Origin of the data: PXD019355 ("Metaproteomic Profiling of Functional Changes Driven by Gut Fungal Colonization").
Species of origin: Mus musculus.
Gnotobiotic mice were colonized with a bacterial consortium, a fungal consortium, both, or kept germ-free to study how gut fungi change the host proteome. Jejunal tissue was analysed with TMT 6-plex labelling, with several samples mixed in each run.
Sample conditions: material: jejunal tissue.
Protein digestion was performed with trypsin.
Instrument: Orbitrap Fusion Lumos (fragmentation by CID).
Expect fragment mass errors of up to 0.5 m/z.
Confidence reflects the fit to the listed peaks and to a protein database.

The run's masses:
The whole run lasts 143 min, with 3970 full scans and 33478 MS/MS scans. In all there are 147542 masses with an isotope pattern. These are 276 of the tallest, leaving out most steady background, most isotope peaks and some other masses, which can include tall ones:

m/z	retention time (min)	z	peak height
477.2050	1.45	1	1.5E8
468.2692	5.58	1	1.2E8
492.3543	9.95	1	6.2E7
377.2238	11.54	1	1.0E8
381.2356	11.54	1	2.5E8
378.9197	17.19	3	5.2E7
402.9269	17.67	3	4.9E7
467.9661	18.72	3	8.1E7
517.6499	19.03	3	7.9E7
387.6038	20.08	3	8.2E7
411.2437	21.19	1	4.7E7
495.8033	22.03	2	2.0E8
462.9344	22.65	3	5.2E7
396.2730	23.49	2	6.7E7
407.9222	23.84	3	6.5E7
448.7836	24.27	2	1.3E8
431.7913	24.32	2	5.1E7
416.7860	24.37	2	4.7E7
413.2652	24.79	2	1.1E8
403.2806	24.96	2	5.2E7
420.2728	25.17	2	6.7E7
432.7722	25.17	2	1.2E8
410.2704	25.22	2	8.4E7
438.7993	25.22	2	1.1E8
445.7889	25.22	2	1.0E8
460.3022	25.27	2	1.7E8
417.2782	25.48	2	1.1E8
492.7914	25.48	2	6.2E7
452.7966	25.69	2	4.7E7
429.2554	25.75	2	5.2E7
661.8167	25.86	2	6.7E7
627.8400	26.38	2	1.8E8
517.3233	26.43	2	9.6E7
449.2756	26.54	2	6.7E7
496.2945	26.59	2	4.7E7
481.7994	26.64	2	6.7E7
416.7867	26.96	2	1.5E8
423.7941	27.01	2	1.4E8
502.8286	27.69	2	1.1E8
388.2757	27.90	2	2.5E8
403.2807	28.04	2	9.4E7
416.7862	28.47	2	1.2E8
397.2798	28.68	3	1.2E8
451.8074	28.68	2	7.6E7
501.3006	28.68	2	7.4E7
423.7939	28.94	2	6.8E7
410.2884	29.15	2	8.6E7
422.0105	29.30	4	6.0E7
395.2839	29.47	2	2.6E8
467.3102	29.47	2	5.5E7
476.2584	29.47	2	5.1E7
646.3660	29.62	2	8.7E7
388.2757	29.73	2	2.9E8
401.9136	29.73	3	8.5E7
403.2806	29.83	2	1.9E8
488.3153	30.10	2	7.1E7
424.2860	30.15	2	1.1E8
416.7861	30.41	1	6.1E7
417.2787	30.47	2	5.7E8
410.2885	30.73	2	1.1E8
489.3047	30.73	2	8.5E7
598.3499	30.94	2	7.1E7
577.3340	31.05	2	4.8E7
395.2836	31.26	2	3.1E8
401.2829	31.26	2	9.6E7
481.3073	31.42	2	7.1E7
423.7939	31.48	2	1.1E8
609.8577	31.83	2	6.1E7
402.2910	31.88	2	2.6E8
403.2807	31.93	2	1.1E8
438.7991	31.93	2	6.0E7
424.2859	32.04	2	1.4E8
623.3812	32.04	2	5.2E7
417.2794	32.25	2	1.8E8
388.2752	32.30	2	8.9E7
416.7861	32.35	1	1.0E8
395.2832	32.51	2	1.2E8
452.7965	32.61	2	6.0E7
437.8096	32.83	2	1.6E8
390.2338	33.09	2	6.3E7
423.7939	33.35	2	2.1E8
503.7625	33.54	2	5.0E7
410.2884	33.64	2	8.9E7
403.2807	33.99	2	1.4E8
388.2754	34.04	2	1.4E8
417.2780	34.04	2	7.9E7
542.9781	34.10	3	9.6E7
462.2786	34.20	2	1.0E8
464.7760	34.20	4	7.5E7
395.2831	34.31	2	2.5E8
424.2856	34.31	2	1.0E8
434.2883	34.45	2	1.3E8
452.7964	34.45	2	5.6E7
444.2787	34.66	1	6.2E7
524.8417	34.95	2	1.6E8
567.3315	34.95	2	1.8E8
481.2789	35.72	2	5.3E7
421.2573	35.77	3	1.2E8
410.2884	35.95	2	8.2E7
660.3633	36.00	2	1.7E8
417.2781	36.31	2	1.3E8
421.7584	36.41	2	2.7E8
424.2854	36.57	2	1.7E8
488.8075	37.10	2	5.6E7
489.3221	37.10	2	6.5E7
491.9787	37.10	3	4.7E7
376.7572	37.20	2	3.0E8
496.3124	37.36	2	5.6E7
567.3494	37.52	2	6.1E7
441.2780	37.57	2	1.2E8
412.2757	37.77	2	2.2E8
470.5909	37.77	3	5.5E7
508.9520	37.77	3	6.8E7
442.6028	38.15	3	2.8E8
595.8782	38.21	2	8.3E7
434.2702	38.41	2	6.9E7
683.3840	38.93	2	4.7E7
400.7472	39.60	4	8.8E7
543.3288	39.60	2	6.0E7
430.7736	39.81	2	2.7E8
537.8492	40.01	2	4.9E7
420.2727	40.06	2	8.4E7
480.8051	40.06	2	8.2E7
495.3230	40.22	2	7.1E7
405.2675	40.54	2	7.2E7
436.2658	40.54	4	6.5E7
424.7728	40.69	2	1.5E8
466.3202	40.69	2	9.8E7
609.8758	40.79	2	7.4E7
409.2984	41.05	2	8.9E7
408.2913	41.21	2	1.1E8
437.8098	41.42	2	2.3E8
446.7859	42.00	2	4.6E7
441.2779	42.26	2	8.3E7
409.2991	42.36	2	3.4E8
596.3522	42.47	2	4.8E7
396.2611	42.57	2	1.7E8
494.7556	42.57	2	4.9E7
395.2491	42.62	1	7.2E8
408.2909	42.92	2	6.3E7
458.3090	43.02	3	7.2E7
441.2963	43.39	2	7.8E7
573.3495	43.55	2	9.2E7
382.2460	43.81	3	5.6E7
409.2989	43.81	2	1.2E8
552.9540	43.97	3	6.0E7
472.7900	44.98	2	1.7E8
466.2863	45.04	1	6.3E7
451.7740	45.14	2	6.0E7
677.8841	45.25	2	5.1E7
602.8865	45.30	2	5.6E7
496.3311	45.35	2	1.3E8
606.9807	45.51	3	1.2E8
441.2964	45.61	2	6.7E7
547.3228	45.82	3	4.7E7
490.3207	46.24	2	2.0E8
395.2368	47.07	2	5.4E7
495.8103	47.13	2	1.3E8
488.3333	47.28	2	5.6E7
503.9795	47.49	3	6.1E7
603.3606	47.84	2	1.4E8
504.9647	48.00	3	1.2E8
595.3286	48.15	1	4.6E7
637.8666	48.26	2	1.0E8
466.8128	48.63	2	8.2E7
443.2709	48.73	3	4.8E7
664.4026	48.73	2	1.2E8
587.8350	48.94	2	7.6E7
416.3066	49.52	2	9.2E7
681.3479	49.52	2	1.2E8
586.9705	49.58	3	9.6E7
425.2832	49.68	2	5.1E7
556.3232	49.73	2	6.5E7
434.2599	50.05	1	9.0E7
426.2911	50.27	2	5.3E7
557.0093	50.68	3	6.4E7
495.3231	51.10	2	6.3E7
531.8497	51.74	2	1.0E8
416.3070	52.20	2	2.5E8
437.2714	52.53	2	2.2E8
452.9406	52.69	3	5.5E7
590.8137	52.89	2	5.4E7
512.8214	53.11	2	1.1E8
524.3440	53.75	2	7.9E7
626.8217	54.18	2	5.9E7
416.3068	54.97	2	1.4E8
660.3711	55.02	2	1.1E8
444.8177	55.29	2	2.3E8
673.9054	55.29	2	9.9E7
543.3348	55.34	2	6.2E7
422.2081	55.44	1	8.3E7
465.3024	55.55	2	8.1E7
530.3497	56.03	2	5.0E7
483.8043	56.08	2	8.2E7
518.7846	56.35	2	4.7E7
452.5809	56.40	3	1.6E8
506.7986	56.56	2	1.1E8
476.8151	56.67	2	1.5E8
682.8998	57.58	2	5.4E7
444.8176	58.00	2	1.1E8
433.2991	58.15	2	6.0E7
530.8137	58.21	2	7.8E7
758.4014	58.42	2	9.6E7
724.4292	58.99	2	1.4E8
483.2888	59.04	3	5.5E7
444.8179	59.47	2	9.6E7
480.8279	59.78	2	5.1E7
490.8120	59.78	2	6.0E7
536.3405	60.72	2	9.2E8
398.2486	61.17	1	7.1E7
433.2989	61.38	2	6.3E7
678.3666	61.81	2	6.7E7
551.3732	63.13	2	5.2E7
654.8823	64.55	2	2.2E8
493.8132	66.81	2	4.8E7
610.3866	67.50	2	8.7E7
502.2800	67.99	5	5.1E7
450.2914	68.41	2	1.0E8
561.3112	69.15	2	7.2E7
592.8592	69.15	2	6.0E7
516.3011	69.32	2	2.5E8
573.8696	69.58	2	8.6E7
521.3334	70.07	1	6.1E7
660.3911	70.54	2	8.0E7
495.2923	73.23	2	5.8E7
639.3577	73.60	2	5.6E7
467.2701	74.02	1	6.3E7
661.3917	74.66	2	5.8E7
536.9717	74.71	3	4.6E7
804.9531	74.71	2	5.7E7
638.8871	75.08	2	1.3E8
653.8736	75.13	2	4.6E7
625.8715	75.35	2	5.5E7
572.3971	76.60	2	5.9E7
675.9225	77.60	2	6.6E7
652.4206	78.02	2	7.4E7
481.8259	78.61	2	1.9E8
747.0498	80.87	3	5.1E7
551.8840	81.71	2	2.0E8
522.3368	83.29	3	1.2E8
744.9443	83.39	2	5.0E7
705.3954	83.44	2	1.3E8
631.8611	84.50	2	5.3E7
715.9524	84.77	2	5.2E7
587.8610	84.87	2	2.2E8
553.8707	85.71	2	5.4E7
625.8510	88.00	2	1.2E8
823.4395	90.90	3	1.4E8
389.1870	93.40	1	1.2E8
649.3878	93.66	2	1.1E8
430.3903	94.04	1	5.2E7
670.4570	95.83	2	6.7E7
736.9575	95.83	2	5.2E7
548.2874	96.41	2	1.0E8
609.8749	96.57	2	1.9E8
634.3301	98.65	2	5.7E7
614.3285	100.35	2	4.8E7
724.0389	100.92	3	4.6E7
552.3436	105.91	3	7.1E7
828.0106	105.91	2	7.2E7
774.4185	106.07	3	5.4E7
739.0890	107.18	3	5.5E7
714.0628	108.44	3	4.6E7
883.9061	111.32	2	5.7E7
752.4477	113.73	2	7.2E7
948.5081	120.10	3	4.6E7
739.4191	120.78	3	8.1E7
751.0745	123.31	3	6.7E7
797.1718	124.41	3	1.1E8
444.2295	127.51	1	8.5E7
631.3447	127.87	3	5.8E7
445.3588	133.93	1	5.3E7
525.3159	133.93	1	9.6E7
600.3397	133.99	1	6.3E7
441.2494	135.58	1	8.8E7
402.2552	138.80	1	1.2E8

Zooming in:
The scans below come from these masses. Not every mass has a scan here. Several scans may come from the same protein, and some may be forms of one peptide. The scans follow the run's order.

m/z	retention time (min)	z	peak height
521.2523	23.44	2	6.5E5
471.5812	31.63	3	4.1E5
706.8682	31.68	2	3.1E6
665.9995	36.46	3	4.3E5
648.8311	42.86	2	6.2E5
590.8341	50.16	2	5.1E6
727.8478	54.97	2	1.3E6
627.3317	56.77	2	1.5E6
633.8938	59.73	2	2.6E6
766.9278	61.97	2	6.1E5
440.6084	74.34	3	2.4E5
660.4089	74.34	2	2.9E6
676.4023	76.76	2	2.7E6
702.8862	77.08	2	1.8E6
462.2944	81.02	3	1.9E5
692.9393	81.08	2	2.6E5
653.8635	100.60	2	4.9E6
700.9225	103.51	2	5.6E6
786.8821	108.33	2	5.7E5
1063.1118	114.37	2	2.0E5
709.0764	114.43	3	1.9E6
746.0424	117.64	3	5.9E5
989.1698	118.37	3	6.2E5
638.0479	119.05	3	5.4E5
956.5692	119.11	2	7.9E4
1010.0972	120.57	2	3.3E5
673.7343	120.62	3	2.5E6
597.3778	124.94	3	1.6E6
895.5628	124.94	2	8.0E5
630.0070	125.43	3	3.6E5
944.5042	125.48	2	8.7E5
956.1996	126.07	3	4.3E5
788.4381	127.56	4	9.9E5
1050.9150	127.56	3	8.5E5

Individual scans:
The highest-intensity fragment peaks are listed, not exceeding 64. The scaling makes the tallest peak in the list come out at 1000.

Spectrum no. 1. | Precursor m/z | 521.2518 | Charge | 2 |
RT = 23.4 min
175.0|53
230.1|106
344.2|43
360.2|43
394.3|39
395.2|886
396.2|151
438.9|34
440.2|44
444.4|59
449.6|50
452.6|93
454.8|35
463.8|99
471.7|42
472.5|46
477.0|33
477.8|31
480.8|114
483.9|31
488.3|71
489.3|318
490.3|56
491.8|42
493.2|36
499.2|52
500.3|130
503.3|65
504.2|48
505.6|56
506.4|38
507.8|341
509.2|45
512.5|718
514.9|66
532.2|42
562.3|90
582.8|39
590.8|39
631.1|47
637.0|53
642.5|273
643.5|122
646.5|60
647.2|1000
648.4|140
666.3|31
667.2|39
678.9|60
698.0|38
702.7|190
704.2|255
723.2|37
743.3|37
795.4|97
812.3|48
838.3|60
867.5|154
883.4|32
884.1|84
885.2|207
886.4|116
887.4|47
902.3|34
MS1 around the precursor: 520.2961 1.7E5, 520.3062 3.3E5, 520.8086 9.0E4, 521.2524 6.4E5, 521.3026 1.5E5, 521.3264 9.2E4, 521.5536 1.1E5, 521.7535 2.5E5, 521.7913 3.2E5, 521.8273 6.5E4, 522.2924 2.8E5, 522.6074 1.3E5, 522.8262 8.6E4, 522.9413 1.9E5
Call: [+229.1629]-NGMDGYR [85%]
Fragment ions: 175.0 is y1, 395.2 is y3, 344.2 is b1, 532.2 is b3, 647.2 is b4, 704.2 is b5, 867.5 is b6, 493.2 is y4-NH3, 512.5 is parent-H2O^2, 396.2 is y3 M+1, 648.4 is b4 M+1

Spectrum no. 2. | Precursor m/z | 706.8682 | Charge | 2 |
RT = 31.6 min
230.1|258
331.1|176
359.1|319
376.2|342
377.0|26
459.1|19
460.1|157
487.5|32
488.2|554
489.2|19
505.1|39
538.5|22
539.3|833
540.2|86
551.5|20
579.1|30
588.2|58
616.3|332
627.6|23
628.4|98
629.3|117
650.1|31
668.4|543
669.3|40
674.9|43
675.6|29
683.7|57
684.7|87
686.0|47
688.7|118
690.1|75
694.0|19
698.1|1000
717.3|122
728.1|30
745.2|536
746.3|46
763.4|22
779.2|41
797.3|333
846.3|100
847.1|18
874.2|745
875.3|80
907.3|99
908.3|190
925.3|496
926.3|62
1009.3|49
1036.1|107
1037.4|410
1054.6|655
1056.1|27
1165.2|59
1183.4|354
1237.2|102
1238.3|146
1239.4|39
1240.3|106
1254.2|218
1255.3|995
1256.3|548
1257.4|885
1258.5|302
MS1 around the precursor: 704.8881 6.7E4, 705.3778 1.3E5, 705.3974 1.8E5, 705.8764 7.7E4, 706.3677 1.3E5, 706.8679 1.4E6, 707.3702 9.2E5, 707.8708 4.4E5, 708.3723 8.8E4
Call: [+229.1629]-EEQEEYK[+229.1629] [99%]
Fragment ions: 376.2 is y1, 539.3 is y2, 668.4 is y3, 797.3 is y4, 925.3 is y5, 1054.6 is y6, 359.1 is b1, 488.2 is b2, 616.3 is b3, 745.2 is b4, 874.2 is b5, 1037.4 is b6, 907.3 is y5-H2O, 908.3 is y5-NH3, 728.1 is b4-NH3, 331.1 is a1, 460.1 is a2, 588.2 is a3, 717.3 is a4, 846.3 is a5, 1009.3 is a6, 698.1 is parent-H2O^2, 377.0 is y1 M+1, 489.2 is b2 M+1, 540.2 is y2 M+1, 669.3 is y3 M+1, 746.3 is b4 M+1, 875.3 is b5 M+1, 926.3 is y5 M+1

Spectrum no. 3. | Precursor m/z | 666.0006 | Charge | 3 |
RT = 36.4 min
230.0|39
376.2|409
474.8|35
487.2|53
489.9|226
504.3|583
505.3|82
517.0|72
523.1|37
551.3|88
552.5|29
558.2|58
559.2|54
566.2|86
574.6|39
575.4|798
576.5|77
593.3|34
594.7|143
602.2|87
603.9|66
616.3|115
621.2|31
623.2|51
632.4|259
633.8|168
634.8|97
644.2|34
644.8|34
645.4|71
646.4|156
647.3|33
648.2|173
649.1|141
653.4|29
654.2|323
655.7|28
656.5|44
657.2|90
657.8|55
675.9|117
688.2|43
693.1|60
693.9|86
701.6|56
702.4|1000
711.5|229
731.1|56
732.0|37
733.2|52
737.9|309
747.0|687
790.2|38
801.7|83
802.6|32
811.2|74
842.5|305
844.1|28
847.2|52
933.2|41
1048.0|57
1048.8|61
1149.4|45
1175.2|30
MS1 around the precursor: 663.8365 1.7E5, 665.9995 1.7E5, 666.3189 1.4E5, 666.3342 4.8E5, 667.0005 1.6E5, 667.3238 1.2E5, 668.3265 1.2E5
Call: [+229.1629]-SAEVDSDDTGGSAAQK[+229.1629] [99%]
Fragment ions: 376.2 is y1, 504.3 is y2, 575.4 is y3, 646.4 is y4, 474.8 is y8^2, 616.3 is b4, 1149.4 is b9, 603.9 is b10^2, 632.4 is b11^2, 675.9 is b12^2, 711.5 is b13^2, 747.0 is b14^2, 566.2 is b9-H2O^2, 594.7 is b10-H2O^2, 623.2 is b11-H2O^2, 702.4 is b13-H2O^2, 737.9 is b14-H2O^2, 801.7 is b15-H2O^2, 505.3 is y2 M+1, 576.5 is y3 M+1, 647.3 is y4 M+1

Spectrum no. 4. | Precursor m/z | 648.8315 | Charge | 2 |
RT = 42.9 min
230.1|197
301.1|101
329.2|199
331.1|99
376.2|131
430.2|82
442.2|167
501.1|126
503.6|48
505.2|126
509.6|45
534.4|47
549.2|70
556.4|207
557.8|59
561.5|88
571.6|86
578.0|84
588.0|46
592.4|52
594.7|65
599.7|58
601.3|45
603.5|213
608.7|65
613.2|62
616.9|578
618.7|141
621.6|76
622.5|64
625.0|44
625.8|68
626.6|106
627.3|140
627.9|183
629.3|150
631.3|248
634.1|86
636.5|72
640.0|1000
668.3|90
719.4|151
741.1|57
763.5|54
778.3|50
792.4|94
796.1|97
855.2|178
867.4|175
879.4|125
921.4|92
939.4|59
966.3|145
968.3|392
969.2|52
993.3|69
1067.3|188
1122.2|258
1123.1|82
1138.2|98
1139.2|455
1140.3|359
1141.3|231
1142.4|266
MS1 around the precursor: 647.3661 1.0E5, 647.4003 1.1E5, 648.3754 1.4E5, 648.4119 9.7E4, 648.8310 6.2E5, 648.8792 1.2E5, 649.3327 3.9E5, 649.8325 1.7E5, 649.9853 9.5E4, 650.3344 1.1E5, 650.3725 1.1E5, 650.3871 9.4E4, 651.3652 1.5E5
Call: [+229.1629]-VINYC[+57.0215]NER [99%]
Fragment ions: 578.0 is y4, 741.1 is y5, 855.2 is y6, 968.3 is y7, 329.2 is b1, 442.2 is b2, 556.4 is b3, 719.4 is b4, 879.4 is b5, 993.3 is b6, 301.1 is a1, 640.0 is parent-H2O^2, 969.2 is y7 M+1

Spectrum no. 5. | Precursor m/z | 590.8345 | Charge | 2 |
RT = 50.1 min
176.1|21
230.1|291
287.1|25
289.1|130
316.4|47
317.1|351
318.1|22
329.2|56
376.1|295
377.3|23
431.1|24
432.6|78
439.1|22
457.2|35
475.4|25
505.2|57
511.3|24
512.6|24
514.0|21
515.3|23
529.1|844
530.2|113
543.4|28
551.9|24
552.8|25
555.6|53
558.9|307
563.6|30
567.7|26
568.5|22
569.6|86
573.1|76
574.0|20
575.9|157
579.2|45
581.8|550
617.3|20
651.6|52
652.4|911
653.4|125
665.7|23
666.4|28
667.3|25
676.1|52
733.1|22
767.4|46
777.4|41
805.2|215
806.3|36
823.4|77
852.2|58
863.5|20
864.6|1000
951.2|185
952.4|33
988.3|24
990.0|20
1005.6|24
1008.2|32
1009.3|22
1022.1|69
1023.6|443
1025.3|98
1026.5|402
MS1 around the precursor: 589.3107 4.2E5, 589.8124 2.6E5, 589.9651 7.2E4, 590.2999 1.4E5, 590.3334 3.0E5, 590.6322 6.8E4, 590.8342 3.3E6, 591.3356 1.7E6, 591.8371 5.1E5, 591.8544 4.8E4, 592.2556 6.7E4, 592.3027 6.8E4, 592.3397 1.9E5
Call: [+229.1629]-SPTHPGTVR [98%]
Fragment ions: 529.1 is y5, 666.4 is y6, 767.4 is y7, 864.6 is y8, 317.1 is b1, 515.3 is b3, 652.4 is b4, 511.3 is y5-H2O, 289.1 is a1, 581.8 is parent-H2O^2, 530.2 is y5 M+1, 653.4 is b4 M+1

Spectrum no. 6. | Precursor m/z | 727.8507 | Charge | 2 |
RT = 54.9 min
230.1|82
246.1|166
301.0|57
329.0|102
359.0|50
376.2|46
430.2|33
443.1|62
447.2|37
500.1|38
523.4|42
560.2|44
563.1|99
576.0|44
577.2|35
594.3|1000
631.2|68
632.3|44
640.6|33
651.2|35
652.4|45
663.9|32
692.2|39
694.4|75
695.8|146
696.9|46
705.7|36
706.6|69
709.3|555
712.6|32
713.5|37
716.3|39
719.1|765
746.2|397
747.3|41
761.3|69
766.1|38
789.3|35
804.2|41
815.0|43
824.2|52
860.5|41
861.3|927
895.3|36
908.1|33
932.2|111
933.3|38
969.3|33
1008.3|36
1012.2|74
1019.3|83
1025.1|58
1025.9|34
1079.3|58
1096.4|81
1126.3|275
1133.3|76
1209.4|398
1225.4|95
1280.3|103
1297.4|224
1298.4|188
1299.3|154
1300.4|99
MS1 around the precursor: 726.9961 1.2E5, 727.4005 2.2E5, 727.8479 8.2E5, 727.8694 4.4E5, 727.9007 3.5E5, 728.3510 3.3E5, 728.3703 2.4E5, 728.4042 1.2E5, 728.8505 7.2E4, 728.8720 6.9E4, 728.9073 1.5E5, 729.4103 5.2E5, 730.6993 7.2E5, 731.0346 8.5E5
Call: [+229.1629]-VNGMDDASNFR [99%]
Fragment ions: 594.3 is y5, 709.3 is y6, 824.2 is y7, 1012.2 is y9, 1126.3 is y10, 329.0 is b1, 443.1 is b2, 500.1 is b3, 631.2 is b4, 746.2 is b5, 861.3 is b6, 932.2 is b7, 1019.3 is b8, 1133.3 is b9, 576.0 is y5-H2O, 301.0 is a1, 719.1 is parent-H2O^2, 747.3 is b5 M+1, 933.3 is b7 M+1

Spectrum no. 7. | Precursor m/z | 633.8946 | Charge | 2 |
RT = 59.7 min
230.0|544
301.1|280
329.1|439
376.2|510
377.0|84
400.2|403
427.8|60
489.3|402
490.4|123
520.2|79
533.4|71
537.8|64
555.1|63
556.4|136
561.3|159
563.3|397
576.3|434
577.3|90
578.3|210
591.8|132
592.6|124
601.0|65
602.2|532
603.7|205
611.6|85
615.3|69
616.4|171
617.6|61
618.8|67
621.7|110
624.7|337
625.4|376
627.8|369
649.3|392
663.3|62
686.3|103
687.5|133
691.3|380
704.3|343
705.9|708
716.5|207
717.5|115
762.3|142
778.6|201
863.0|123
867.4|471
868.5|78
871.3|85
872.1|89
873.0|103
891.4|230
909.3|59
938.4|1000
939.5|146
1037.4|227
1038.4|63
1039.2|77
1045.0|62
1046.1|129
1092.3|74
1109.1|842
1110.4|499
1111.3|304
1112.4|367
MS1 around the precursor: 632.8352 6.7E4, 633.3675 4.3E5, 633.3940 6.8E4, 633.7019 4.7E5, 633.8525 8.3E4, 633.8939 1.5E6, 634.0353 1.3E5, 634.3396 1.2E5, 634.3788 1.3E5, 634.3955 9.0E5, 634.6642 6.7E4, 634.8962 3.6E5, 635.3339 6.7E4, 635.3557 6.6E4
Call: [+229.1629]-VAYQSLK[+229.1629] [99%]
Fragment ions: 376.2 is y1, 489.3 is y2, 576.3 is y3, 704.3 is y4, 867.4 is y5, 938.4 is y6, 329.1 is b1, 400.2 is b2, 563.3 is b3, 691.3 is b4, 891.4 is b6, 686.3 is y4-H2O, 301.1 is a1, 663.3 is a4, 624.7 is parent-H2O^2, 377.0 is y1 M+1, 490.4 is y2 M+1, 577.3 is y3 M+1, 868.5 is y5 M+1, 939.5 is y6 M+1

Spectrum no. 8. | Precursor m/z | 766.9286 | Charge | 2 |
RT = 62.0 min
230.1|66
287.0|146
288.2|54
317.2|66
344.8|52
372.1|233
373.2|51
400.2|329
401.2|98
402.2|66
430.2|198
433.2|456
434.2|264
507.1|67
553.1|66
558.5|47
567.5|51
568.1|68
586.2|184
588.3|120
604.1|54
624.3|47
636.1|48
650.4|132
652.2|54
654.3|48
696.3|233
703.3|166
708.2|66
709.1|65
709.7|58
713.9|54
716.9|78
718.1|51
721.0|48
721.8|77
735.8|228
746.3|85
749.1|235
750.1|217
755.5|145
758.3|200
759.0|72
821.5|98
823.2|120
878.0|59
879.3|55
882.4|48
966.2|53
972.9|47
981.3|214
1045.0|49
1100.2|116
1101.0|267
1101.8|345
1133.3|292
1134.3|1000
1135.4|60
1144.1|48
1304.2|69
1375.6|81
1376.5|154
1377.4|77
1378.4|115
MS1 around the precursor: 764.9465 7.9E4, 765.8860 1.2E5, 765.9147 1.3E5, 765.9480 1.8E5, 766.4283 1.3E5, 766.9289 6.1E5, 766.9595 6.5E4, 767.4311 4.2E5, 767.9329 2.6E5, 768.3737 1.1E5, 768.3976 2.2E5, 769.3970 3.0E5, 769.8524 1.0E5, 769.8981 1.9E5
Call: [+229.1629]-GIPASGIC[+57.0215]DGK[+229.1629] [99%]
Fragment ions: 433.2 is y2, 708.2 is y4, 821.5 is y5, 1133.3 is y9, 287.0 is b1, 400.2 is b2, 568.1 is b4, 1100.2 is b9, 372.1 is a2, 401.2 is b2 M+1

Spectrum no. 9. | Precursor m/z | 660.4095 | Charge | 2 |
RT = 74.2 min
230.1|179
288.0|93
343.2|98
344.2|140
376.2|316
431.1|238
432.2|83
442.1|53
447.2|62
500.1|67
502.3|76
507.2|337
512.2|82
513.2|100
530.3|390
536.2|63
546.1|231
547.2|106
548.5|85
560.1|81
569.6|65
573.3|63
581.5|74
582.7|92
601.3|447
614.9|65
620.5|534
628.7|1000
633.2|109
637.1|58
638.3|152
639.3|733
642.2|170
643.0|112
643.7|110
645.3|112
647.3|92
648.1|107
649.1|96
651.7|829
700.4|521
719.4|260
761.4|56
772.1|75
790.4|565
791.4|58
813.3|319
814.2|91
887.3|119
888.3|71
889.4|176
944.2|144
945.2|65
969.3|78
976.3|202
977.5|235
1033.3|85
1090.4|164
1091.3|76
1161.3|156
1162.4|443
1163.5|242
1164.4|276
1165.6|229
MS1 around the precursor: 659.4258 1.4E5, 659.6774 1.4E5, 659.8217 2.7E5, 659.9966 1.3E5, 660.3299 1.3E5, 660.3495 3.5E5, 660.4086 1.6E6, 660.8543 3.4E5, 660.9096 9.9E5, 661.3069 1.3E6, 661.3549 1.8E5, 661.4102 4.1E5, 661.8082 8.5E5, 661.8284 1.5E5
Call: [+229.1629]-NSVAVLMK[+229.1629] [99%]
Fragment ions: 376.2 is y1, 507.2 is y2, 620.5 is y3, 719.4 is y4, 790.4 is y5, 889.4 is y6, 344.2 is b1, 431.1 is b2, 530.3 is b3, 601.3 is b4, 700.4 is b5, 813.3 is b6, 512.2 is b3-H2O, 513.2 is b3-NH3, 502.3 is a3, 573.3 is a4, 651.7 is parent-H2O^2, 432.2 is b2 M+1, 791.4 is y5 M+1, 814.2 is b6 M+1

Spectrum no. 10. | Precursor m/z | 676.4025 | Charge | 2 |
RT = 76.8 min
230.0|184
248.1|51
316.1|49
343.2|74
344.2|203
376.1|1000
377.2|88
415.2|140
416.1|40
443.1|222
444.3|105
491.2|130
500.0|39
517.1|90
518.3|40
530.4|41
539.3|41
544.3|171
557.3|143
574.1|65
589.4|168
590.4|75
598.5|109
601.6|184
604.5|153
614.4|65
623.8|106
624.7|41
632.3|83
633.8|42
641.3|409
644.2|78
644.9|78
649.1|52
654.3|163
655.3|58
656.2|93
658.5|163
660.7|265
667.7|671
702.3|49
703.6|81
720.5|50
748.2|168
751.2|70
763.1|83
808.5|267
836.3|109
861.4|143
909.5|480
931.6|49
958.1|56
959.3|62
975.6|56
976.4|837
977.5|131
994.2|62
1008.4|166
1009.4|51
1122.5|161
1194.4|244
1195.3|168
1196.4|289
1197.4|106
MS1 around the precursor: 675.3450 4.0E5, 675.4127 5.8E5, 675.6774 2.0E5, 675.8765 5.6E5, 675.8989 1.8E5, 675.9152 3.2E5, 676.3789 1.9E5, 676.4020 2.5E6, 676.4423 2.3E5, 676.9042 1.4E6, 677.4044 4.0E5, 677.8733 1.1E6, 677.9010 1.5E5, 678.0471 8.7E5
Call: [+229.1629]-NVTGFIDK[+229.1629] [99%]
Fragment ions: 376.1 is y1, 491.2 is y2, 604.5 is y3, 751.2 is y4, 808.5 is y5, 909.5 is y6, 1008.4 is y7, 344.2 is b1, 443.1 is b2, 544.3 is b3, 748.2 is b5, 861.4 is b6, 976.4 is b7, 959.3 is b7-NH3, 316.1 is a1, 415.2 is a2, 667.7 is parent-H2O^2, 377.2 is y1 M+1, 977.5 is b7 M+1, 1009.4 is y7 M+1

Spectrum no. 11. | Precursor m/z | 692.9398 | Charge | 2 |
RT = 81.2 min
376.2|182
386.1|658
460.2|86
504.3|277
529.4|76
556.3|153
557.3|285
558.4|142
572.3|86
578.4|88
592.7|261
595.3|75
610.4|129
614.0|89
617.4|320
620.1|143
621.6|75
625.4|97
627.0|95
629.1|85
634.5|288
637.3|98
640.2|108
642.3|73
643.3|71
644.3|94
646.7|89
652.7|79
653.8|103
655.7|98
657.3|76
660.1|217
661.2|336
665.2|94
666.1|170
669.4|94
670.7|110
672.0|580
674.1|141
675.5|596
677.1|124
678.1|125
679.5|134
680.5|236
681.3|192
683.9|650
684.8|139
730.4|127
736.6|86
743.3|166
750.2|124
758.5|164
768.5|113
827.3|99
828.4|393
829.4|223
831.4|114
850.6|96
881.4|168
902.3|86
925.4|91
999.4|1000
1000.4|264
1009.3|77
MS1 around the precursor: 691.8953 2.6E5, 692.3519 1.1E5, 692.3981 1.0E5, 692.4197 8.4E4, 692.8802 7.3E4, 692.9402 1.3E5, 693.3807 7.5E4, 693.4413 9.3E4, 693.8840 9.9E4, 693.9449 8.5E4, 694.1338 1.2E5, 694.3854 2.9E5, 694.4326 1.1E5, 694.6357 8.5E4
Call: LQQLATLIQK[+229.1629] [99%]
Fragment ions: 376.2 is y1, 504.3 is y2, 617.4 is y3, 730.4 is y4, 831.4 is y5, 572.3 is y8^2, 768.5 is b7, 881.4 is b8, 1009.3 is b9, 637.3 is b6-H2O, 683.9 is parent-H2O^2

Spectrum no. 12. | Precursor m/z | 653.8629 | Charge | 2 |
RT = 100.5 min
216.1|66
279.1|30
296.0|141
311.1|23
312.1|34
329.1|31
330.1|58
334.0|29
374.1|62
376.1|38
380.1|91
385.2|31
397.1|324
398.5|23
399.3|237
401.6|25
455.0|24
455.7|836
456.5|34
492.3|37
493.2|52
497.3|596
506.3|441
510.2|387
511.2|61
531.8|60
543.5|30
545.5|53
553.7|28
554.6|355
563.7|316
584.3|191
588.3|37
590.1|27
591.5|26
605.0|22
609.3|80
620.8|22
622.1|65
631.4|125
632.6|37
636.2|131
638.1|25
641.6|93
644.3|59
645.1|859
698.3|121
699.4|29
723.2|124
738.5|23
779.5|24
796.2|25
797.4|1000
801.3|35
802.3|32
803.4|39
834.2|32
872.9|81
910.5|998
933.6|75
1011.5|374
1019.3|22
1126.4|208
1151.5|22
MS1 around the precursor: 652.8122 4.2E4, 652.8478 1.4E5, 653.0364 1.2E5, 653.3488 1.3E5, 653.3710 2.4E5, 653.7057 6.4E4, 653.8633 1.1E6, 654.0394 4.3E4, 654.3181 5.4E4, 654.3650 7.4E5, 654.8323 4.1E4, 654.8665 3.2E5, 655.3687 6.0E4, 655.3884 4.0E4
Call: [+229.1629]-GSPLGGVITNY [99%]
Fragment ions: 296.0 is y2, 397.1 is y3, 510.2 is y4, 609.3 is y5, 723.2 is y7, 933.6 is y9, 374.1 is b2, 584.3 is b4, 698.3 is b6, 797.4 is b7, 910.5 is b8, 1011.5 is b9, 279.1 is y2-NH3, 380.1 is y3-NH3, 492.3 is y4-H2O, 493.2 is y4-NH3, 779.5 is b7-H2O, 645.1 is parent-H2O^2, 511.2 is y4 M+1, 699.4 is b6 M+1

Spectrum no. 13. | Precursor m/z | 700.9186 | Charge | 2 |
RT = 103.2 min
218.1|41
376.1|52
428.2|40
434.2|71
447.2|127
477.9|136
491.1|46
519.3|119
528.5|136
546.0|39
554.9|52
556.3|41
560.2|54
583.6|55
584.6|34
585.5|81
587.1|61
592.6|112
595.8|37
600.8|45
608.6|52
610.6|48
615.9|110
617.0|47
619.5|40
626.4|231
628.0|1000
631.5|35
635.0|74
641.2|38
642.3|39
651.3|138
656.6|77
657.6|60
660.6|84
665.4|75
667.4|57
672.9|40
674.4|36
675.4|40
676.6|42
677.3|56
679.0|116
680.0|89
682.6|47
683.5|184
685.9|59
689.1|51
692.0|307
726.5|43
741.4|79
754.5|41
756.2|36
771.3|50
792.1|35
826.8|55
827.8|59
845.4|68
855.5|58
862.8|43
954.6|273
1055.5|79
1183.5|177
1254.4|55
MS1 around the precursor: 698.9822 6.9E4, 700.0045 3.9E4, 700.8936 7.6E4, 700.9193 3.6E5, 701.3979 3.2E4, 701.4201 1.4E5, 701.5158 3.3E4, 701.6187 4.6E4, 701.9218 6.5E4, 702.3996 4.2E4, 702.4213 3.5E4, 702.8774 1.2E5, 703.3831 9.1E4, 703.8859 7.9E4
Call: [+229.1629]-VVTVLNVTQAQ [99%]
Fragment ions: 218.1 is y2, 447.2 is y4, 546.0 is y5, 428.2 is b2, 628.0 is b4, 741.4 is b5, 855.5 is b6, 954.6 is b7, 1183.5 is b9, 642.3 is y6-H2O, 756.2 is y7-NH3, 692.0 is parent-H2O^2

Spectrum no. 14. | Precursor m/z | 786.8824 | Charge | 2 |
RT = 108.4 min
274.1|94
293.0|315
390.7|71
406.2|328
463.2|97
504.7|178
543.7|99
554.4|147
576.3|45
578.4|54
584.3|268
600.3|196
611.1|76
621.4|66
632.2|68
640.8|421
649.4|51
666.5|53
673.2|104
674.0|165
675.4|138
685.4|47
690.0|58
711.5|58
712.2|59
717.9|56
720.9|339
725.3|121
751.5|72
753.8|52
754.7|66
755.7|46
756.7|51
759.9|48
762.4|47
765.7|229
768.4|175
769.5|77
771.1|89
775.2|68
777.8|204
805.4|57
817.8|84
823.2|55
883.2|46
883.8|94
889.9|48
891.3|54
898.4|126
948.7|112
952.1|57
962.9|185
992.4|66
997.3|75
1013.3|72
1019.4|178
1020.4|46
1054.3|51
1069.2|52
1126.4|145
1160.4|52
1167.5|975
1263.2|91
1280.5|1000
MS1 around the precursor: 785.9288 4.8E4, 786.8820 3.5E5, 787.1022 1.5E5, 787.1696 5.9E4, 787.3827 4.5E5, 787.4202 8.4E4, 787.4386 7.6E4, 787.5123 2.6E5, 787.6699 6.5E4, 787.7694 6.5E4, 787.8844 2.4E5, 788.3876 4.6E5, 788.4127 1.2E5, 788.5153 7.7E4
Call: [+229.1629]-VEYFDNGIIC[+57.0215]N [99%]
Fragment ions: 293.0 is y2, 406.2 is y3, 805.4 is y7, 768.4 is b4, 883.2 is b5, 997.3 is b6, 1054.3 is b7, 1167.5 is b8, 1280.5 is b9, 673.2 is y6-NH3, 777.8 is parent-H2O^2, 769.5 is b4 M+1

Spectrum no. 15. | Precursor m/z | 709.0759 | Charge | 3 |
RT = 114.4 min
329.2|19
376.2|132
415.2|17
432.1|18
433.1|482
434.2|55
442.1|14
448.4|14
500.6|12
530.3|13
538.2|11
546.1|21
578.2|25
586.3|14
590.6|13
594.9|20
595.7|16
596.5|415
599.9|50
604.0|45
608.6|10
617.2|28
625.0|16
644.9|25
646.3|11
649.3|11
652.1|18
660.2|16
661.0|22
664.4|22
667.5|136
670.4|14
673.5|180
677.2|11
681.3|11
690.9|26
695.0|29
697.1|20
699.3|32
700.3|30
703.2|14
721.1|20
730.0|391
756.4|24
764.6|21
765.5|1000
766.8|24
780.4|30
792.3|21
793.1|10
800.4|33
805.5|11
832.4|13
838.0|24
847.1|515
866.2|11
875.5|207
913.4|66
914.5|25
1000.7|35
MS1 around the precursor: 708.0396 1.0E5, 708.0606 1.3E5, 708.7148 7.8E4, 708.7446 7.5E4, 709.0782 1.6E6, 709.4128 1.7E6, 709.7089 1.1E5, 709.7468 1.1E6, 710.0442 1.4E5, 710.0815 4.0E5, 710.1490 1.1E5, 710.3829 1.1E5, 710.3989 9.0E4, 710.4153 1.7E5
Call: [+229.1629]-VLGSLTLSSEELAYGK[+229.1629] [99%]
Fragment ions: 376.2 is y1, 433.1 is y2, 596.5 is y3, 667.5 is y4, 780.4 is y5, 699.3 is b5, 800.4 is b6, 913.4 is b7, 1000.7 is b8, 673.5 is b11^2, 730.0 is b12^2, 765.5 is b13^2, 847.1 is b14^2, 875.5 is b15^2, 578.2 is y3-H2O, 599.9 is b10-H2O^2, 664.4 is b11-H2O^2, 756.4 is b13-H2O^2, 838.0 is b14-H2O^2, 434.2 is y2 M+1, 914.5 is b7 M+1

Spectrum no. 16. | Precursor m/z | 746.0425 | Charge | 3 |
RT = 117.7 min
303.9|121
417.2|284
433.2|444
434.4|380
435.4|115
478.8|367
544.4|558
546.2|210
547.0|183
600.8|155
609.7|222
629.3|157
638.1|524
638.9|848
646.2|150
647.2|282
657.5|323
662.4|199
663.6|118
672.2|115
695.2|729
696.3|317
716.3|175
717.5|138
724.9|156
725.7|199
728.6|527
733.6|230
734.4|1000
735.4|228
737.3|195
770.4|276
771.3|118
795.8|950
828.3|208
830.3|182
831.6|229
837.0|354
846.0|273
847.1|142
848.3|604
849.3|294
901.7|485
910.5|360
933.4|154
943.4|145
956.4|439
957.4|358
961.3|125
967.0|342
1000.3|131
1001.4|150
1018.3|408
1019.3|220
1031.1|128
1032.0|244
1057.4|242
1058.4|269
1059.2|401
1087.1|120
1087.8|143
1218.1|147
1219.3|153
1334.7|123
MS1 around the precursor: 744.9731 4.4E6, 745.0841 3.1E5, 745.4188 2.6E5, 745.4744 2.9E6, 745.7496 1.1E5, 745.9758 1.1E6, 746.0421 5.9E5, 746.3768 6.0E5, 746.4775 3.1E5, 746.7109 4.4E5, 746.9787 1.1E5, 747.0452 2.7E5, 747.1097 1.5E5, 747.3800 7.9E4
Call: [+229.1629]-GIQEIGEMMGLNSTELER [99%]
Fragment ions: 303.9 is y2, 417.2 is y3, 546.2 is y4, 647.2 is y5, 734.4 is y6, 848.3 is y7, 961.3 is y8, 1018.3 is y9, 733.6 is y13^2, 770.4 is b5, 956.4 is b7, 609.7 is b9^2, 638.1 is b10^2, 695.2 is b11^2, 795.8 is b13^2, 910.5 is b15^2, 967.0 is b16^2, 716.3 is y6-H2O, 830.3 is y7-H2O, 943.4 is y8-H2O, 724.9 is y13-H2O^2, 600.8 is b9-H2O^2, 837.0 is b14-H2O^2, 846.0 is b14^2 or y15-H2O^2, 735.4 is y6 M+1, 771.3 is b5 M+1, 849.3 is y7 M+1, 1019.3 is y9 M+1

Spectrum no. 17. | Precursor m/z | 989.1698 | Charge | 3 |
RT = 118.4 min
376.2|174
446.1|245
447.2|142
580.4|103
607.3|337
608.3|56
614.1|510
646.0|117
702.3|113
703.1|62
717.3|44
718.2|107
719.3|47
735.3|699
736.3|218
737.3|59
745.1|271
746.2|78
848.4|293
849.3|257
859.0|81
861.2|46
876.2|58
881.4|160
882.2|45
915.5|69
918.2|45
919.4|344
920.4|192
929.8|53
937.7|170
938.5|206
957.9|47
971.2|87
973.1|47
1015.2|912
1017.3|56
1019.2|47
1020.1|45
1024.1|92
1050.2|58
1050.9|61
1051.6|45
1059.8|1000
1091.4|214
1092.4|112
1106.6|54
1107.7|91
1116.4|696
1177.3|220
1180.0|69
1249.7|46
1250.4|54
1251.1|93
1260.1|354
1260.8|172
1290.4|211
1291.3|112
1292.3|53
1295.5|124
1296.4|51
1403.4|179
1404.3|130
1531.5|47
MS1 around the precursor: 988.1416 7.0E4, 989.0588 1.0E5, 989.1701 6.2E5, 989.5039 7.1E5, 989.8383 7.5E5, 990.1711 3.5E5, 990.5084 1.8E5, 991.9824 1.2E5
Call: [+229.1629]-NAC[+57.0215]GINC[+57.0215]SALLQDDITAAIQC[+57.0215]AK[+229.1629] [99%]
Fragment ions: 376.2 is y1, 607.3 is y3, 735.3 is y4, 848.4 is y5, 919.4 is y6, 1091.4 is y8, 745.1 is b5, 1019.2 is b7, 1177.3 is b9, 1290.4 is b10, 1403.4 is b11, 702.3 is b11^2, 1531.5 is b12, 881.4 is b14^2, 937.7 is b15^2, 1024.1 is b17^2, 1059.8 is b18^2, 1116.4 is b19^2, 1180.0 is b20^2, 1260.1 is b21^2, 1295.5 is b22^2, 614.1 is b4-H2O, 1015.2 is b17-H2O^2, 1251.1 is b21-H2O^2, 718.2 is y4-NH3 or y11^2, 608.3 is y3 M+1, 736.3 is y4 M+1, 746.2 is b5 M+1, 920.4 is y6 M+1, 1092.4 is y8 M+1, 1291.3 is b10 M+1, 1404.3 is b11 M+1

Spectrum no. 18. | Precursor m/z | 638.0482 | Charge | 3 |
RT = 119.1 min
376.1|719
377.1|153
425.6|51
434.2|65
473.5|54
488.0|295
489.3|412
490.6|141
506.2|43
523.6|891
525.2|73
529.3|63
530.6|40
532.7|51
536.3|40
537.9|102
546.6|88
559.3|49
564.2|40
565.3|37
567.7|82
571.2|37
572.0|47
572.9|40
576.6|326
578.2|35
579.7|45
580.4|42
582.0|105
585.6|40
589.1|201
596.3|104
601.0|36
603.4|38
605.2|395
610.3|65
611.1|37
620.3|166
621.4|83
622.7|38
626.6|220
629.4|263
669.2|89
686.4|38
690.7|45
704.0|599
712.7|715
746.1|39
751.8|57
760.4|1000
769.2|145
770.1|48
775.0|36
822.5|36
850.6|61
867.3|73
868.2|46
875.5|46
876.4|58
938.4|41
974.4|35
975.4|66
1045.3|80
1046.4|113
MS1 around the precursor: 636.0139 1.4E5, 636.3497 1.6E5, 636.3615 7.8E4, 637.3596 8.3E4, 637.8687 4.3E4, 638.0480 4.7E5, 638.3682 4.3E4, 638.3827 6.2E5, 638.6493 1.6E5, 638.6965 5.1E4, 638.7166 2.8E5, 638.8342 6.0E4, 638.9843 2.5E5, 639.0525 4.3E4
Against scan 7, this peptide measures about 645.35 Da heavier. Shared peaks include scan 7's y1, y2, y5 and y6. Shifted by that mass: scan 7's b1 to 974.4 (b7 here), b2 to 1045.3 (b8 here).
Call: [+229.1629]-IYALANVAYQSLK[+229.1629] [99%]
Fragment ions: 376.1 is y1, 489.3 is y2, 867.3 is y5, 938.4 is y6, 576.6 is y8^2, 704.0 is y11^2, 506.2 is b2, 875.5 is b6, 974.4 is b7, 488.0 is b7^2, 1045.3 is b8, 523.6 is b8^2, 605.2 is b9^2, 669.2 is b10^2, 712.7 is b11^2, 769.2 is b12^2, 567.7 is y8-NH3^2 or y8-H2O^2, 377.1 is y1 M+1, 868.2 is y5 M+1

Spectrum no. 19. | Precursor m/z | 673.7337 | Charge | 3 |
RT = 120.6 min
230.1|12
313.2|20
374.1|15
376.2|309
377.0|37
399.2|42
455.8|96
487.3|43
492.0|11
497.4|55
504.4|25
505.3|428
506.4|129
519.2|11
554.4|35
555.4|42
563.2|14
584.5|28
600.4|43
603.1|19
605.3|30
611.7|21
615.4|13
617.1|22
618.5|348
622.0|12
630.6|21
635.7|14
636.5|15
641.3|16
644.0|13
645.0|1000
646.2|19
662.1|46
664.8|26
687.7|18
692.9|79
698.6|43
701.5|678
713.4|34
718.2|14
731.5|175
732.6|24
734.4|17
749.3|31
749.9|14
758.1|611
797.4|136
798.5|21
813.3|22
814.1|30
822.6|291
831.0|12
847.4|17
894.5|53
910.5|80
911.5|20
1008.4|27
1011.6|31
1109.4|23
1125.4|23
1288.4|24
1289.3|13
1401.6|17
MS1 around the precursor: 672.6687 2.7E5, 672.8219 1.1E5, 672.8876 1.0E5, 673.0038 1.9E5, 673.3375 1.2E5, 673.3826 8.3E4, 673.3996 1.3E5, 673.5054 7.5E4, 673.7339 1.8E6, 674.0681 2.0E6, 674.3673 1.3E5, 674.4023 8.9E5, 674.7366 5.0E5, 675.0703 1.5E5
Relative to scan 12, the neutral mass is about 712.47 Da heavier. The peaks in common include that scan's b4, b7, b8 and b9. Shifted by that mass: that scan's y2 to 1008.4 (y6 here), y3 to 1109.4 (y7 here).
Call: [+229.1629]-GSPLGGVITNYLLEK[+229.1629] [99%]
Fragment ions: 376.2 is y1, 505.3 is y2, 618.5 is y3, 731.5 is y4, 894.5 is y5, 1008.4 is y6, 1109.4 is y7, 555.4 is y7^2, 611.7 is y8^2, 584.5 is b4, 797.4 is b7, 399.2 is b7^2, 910.5 is b8, 455.8 is b8^2, 1011.6 is b9, 1125.4 is b10, 645.0 is b11^2, 701.5 is b12^2, 758.1 is b13^2, 822.6 is b14^2, 487.3 is y2-H2O, 600.4 is y3-H2O, 713.4 is y4-H2O, 497.4 is b9-H2O^2, 554.4 is b10-H2O^2, 377.0 is y1 M+1, 732.6 is y4 M+1, 798.5 is b7 M+1, 911.5 is b8 M+1

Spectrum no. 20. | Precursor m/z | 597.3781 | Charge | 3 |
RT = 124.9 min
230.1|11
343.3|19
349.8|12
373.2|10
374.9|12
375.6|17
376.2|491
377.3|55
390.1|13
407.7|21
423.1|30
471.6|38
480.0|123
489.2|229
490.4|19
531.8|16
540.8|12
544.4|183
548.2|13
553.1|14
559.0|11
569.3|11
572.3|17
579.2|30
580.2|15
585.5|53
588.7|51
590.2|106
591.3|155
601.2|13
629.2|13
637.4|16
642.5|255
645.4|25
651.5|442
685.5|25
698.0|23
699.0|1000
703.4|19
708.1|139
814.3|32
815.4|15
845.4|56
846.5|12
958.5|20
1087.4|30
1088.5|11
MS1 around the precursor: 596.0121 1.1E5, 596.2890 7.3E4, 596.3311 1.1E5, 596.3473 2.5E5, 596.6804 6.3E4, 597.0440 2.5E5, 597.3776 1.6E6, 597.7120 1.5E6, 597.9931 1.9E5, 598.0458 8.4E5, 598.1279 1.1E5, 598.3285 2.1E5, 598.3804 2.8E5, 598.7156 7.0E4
Call: [+229.1629]-LQQVFIELTLK[+229.1629] [99%]
Fragment ions: 376.2 is y1, 489.2 is y2, 590.2 is y3, 845.4 is b5, 423.1 is b5^2, 958.5 is b6, 480.0 is b6^2, 1087.4 is b7, 544.4 is b7^2, 651.5 is b9^2, 708.1 is b10^2, 685.5 is y4-H2O, 814.3 is y5-H2O, 407.7 is y5-H2O^2, 642.5 is b9-H2O^2, 699.0 is b10-H2O^2, 591.3 is parent-H2O^3, 377.3 is y1 M+1, 815.4 is y5-H2O M+1, 846.5 is b5 M+1, 1088.5 is b7 M+1

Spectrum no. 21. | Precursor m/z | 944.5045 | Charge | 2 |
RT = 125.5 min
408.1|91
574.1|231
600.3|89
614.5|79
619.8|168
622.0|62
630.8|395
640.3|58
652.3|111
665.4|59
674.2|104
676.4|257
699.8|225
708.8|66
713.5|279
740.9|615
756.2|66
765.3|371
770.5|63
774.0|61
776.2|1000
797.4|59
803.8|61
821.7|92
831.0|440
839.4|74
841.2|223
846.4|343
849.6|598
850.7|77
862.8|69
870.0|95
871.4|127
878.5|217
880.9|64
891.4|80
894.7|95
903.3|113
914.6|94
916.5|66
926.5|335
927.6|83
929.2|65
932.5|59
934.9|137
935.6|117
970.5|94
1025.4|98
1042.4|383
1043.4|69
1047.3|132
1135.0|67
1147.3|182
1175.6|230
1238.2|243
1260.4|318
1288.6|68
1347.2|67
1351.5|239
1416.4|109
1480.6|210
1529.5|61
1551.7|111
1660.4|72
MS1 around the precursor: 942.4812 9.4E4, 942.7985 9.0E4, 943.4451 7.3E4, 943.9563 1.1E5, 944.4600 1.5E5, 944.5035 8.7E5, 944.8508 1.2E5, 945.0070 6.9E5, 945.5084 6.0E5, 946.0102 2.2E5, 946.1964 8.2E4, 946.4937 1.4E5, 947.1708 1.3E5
Call: [+229.1629]-EQLLQSNPVLEAFGN [99%]
Fragment ions: 408.1 is y4, 846.4 is y8, 1047.3 is y10, 1175.6 is y11, 1288.6 is y12, 1529.5 is y14, 600.3 is b3, 713.5 is b4, 841.2 is b5, 1042.4 is b7, 1351.5 is b10, 1480.6 is b11, 1551.7 is b12, 1025.4 is b7-NH3, 935.6 is parent-H2O^2, 1043.4 is b7 M+1

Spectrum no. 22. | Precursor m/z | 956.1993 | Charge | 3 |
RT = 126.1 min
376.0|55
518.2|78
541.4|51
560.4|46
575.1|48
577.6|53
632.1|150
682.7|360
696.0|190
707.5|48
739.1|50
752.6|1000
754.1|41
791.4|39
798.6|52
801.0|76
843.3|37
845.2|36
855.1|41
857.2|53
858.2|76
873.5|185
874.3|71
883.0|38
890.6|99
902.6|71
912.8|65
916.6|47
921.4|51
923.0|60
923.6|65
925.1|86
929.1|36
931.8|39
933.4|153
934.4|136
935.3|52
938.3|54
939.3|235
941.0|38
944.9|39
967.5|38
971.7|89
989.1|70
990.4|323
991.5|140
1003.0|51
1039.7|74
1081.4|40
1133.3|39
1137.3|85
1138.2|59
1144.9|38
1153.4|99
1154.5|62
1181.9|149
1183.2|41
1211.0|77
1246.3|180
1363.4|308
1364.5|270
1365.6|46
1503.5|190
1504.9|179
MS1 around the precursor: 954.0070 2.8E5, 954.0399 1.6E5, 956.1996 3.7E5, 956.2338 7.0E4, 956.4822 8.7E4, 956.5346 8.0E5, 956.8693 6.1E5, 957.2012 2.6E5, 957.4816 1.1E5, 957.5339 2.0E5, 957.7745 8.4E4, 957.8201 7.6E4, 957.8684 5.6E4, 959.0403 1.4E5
Call: [+229.1629]-VVISMNPYEQLPIYGPEFIAK[+229.1629] [99%]
Fragment ions: 376.0 is y1, 707.5 is y4, 933.4 is y6, 990.4 is y7, 1153.4 is y8, 1363.4 is y10, 682.7 is y10^2, 873.5 is b6, 1133.3 is b8, 696.0 is b10^2, 1503.5 is b11, 752.6 is b11^2, 939.3 is b14^2, 967.5 is b15^2, 1246.3 is b20^2, 874.3 is b6 M+1, 991.5 is y7 M+1, 1154.5 is y8 M+1, 1364.5 is y10 M+1

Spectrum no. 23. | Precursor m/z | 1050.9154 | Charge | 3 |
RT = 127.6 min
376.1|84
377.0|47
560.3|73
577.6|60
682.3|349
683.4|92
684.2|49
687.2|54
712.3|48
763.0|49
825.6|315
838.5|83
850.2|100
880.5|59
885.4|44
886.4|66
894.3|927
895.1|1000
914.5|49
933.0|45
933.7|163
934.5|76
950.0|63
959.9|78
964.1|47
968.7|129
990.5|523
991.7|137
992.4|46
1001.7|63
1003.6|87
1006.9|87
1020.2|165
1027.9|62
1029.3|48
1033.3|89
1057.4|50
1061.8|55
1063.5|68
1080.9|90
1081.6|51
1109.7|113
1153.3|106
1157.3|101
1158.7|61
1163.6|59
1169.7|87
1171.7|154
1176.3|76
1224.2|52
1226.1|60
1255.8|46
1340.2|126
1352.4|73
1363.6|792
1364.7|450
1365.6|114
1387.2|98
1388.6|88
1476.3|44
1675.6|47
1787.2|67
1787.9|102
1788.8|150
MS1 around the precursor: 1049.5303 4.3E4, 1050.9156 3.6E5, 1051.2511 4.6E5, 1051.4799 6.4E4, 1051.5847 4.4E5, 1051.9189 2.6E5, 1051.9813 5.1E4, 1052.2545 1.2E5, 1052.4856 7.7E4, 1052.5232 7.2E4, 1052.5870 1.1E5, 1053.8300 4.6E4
Compared with scan 22, the neutral mass is about 284.15 Da heavier. The peaks in common include that scan's y1, y6, y7, y8, y10 and y10^2. Moved by the same mass, divided by the ion's charge: scan 22's b11 to 1787.9 (b14 here), b11^2 to 894.3 (b14^2 here), b14^2 to 1080.9 (b17^2 here), b15^2 to 1109.7 (b18^2 here), b20^2 to 1388.6 (b23^2 here).
Call: [+229.1629]-IGNVVISMNPYEQLPIYGPEFIAK[+229.1629] [90%]
Fragment ions: 376.1 is y1, 560.3 is y3, 933.7 is y6, 990.5 is y7, 1153.3 is y8, 1363.6 is y10, 682.3 is y10^2, 1163.6 is y18^2, 712.3 is b5, 825.6 is b6, 1787.9 is b14, 894.3 is b14^2, 1080.9 is b17^2, 1109.7 is b18^2, 1388.6 is b23^2, 885.4 is b14-H2O^2, 991.7 is y7 M+1, 1364.7 is y10 M+1

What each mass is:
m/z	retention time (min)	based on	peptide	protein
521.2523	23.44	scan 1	[+229.1629]-NGMDGYR	Lyz1
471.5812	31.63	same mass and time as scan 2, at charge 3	[+229.1629]-EEQEEYK[+229.1629]	Myo1a
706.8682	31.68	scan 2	[+229.1629]-EEQEEYK[+229.1629]	Myo1a
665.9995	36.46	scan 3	[+229.1629]-SAEVDSDDTGGSAAQK[+229.1629]	Kif5b
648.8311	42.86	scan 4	[+229.1629]-VINYC[+57.0215]NER	Myo1a
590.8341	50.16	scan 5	[+229.1629]-SPTHPGTVR	Kif5b
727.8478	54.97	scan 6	[+229.1629]-VNGMDDASNFR	Myo1a
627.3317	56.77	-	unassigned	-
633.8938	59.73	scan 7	[+229.1629]-VAYQSLK[+229.1629]	Myo1a
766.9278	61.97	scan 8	[+229.1629]-GIPASGIC[+57.0215]DGK[+229.1629]	Myo1a
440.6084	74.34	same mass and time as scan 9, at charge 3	[+229.1629]-NSVAVLMK[+229.1629]	Myo1a
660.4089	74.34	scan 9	[+229.1629]-NSVAVLMK[+229.1629]	Myo1a
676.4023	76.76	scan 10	[+229.1629]-NVTGFIDK[+229.1629]	Myo1a
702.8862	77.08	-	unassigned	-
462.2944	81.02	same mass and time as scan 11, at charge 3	LQQLATLIQK[+229.1629]	Myo1a
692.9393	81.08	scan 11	LQQLATLIQK[+229.1629]	Myo1a
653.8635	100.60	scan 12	[+229.1629]-GSPLGGVITNY	Myo1a
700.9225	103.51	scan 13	[+229.1629]-VVTVLNVTQAQ	Myo1a
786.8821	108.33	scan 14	[+229.1629]-VEYFDNGIIC[+57.0215]N	Myo1a
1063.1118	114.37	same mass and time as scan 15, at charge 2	[+229.1629]-VLGSLTLSSEELAYGK[+229.1629]	Myo1a
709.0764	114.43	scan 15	[+229.1629]-VLGSLTLSSEELAYGK[+229.1629]	Myo1a
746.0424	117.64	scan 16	[+229.1629]-GIQEIGEMMGLNSTELER	Myo1a
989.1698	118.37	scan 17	[+229.1629]-NAC[+57.0215]GINC[+57.0215]SALLQDDITAAIQC[+57.0215]AK[+229.1629]	Lyz1 (or a close relative)
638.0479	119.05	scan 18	[+229.1629]-IYALANVAYQSLK[+229.1629]	Myo1a
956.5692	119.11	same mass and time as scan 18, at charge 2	[+229.1629]-IYALANVAYQSLK[+229.1629]	Myo1a
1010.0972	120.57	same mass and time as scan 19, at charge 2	[+229.1629]-GSPLGGVITNYLLEK[+229.1629]	Myo1a
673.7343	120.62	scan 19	[+229.1629]-GSPLGGVITNYLLEK[+229.1629]	Myo1a
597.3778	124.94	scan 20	[+229.1629]-LQQVFIELTLK[+229.1629]	Myo1a
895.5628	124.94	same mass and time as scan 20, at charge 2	[+229.1629]-LQQVFIELTLK[+229.1629]	Myo1a
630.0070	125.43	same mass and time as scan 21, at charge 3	[+229.1629]-EQLLQSNPVLEAFGN	Myo1a (or a close relative)
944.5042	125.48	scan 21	[+229.1629]-EQLLQSNPVLEAFGN	Myo1a (or a close relative)
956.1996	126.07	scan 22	[+229.1629]-VVISMNPYEQLPIYGPEFIAK[+229.1629]	Myo1a
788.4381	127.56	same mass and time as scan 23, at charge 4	[+229.1629]-IGNVVISMNPYEQLPIYGPEFIAK[+229.1629]	Myo1a
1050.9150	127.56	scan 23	[+229.1629]-IGNVVISMNPYEQLPIYGPEFIAK[+229.1629]	Myo1a

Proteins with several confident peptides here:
- Scans 1 and 17: 2 peptides of Lysozyme C-1 (Lyz1, P17897). These scans cover residues 33-39 and 93-115 of its 148 residues. 1 of the peptides could also come from a close relative.
- Scans 2, 4, 6, 7, 8, 9, 10, 11, 12, 13, 14, 15, 16, 18, 19, 20, 21, 22 and 23: 19 peptides of Unconventional myosin-Ia (Myo1a, O88329). These scans cover residues 41-64, 77-89, 133-147, 171-185, 235-245, 287-315, 329-339, 396-421, 430-440, 515-522, 569-576, 660-675 and 697-706 of its 1043 residues. 1 of the peptides could also come from a close relative.
- Scans 3 and 5: 2 peptides of Kinesin-1 heavy chain (Kif5b, Q61768). These scans cover residues 814-829 and 933-941 of its 963 residues.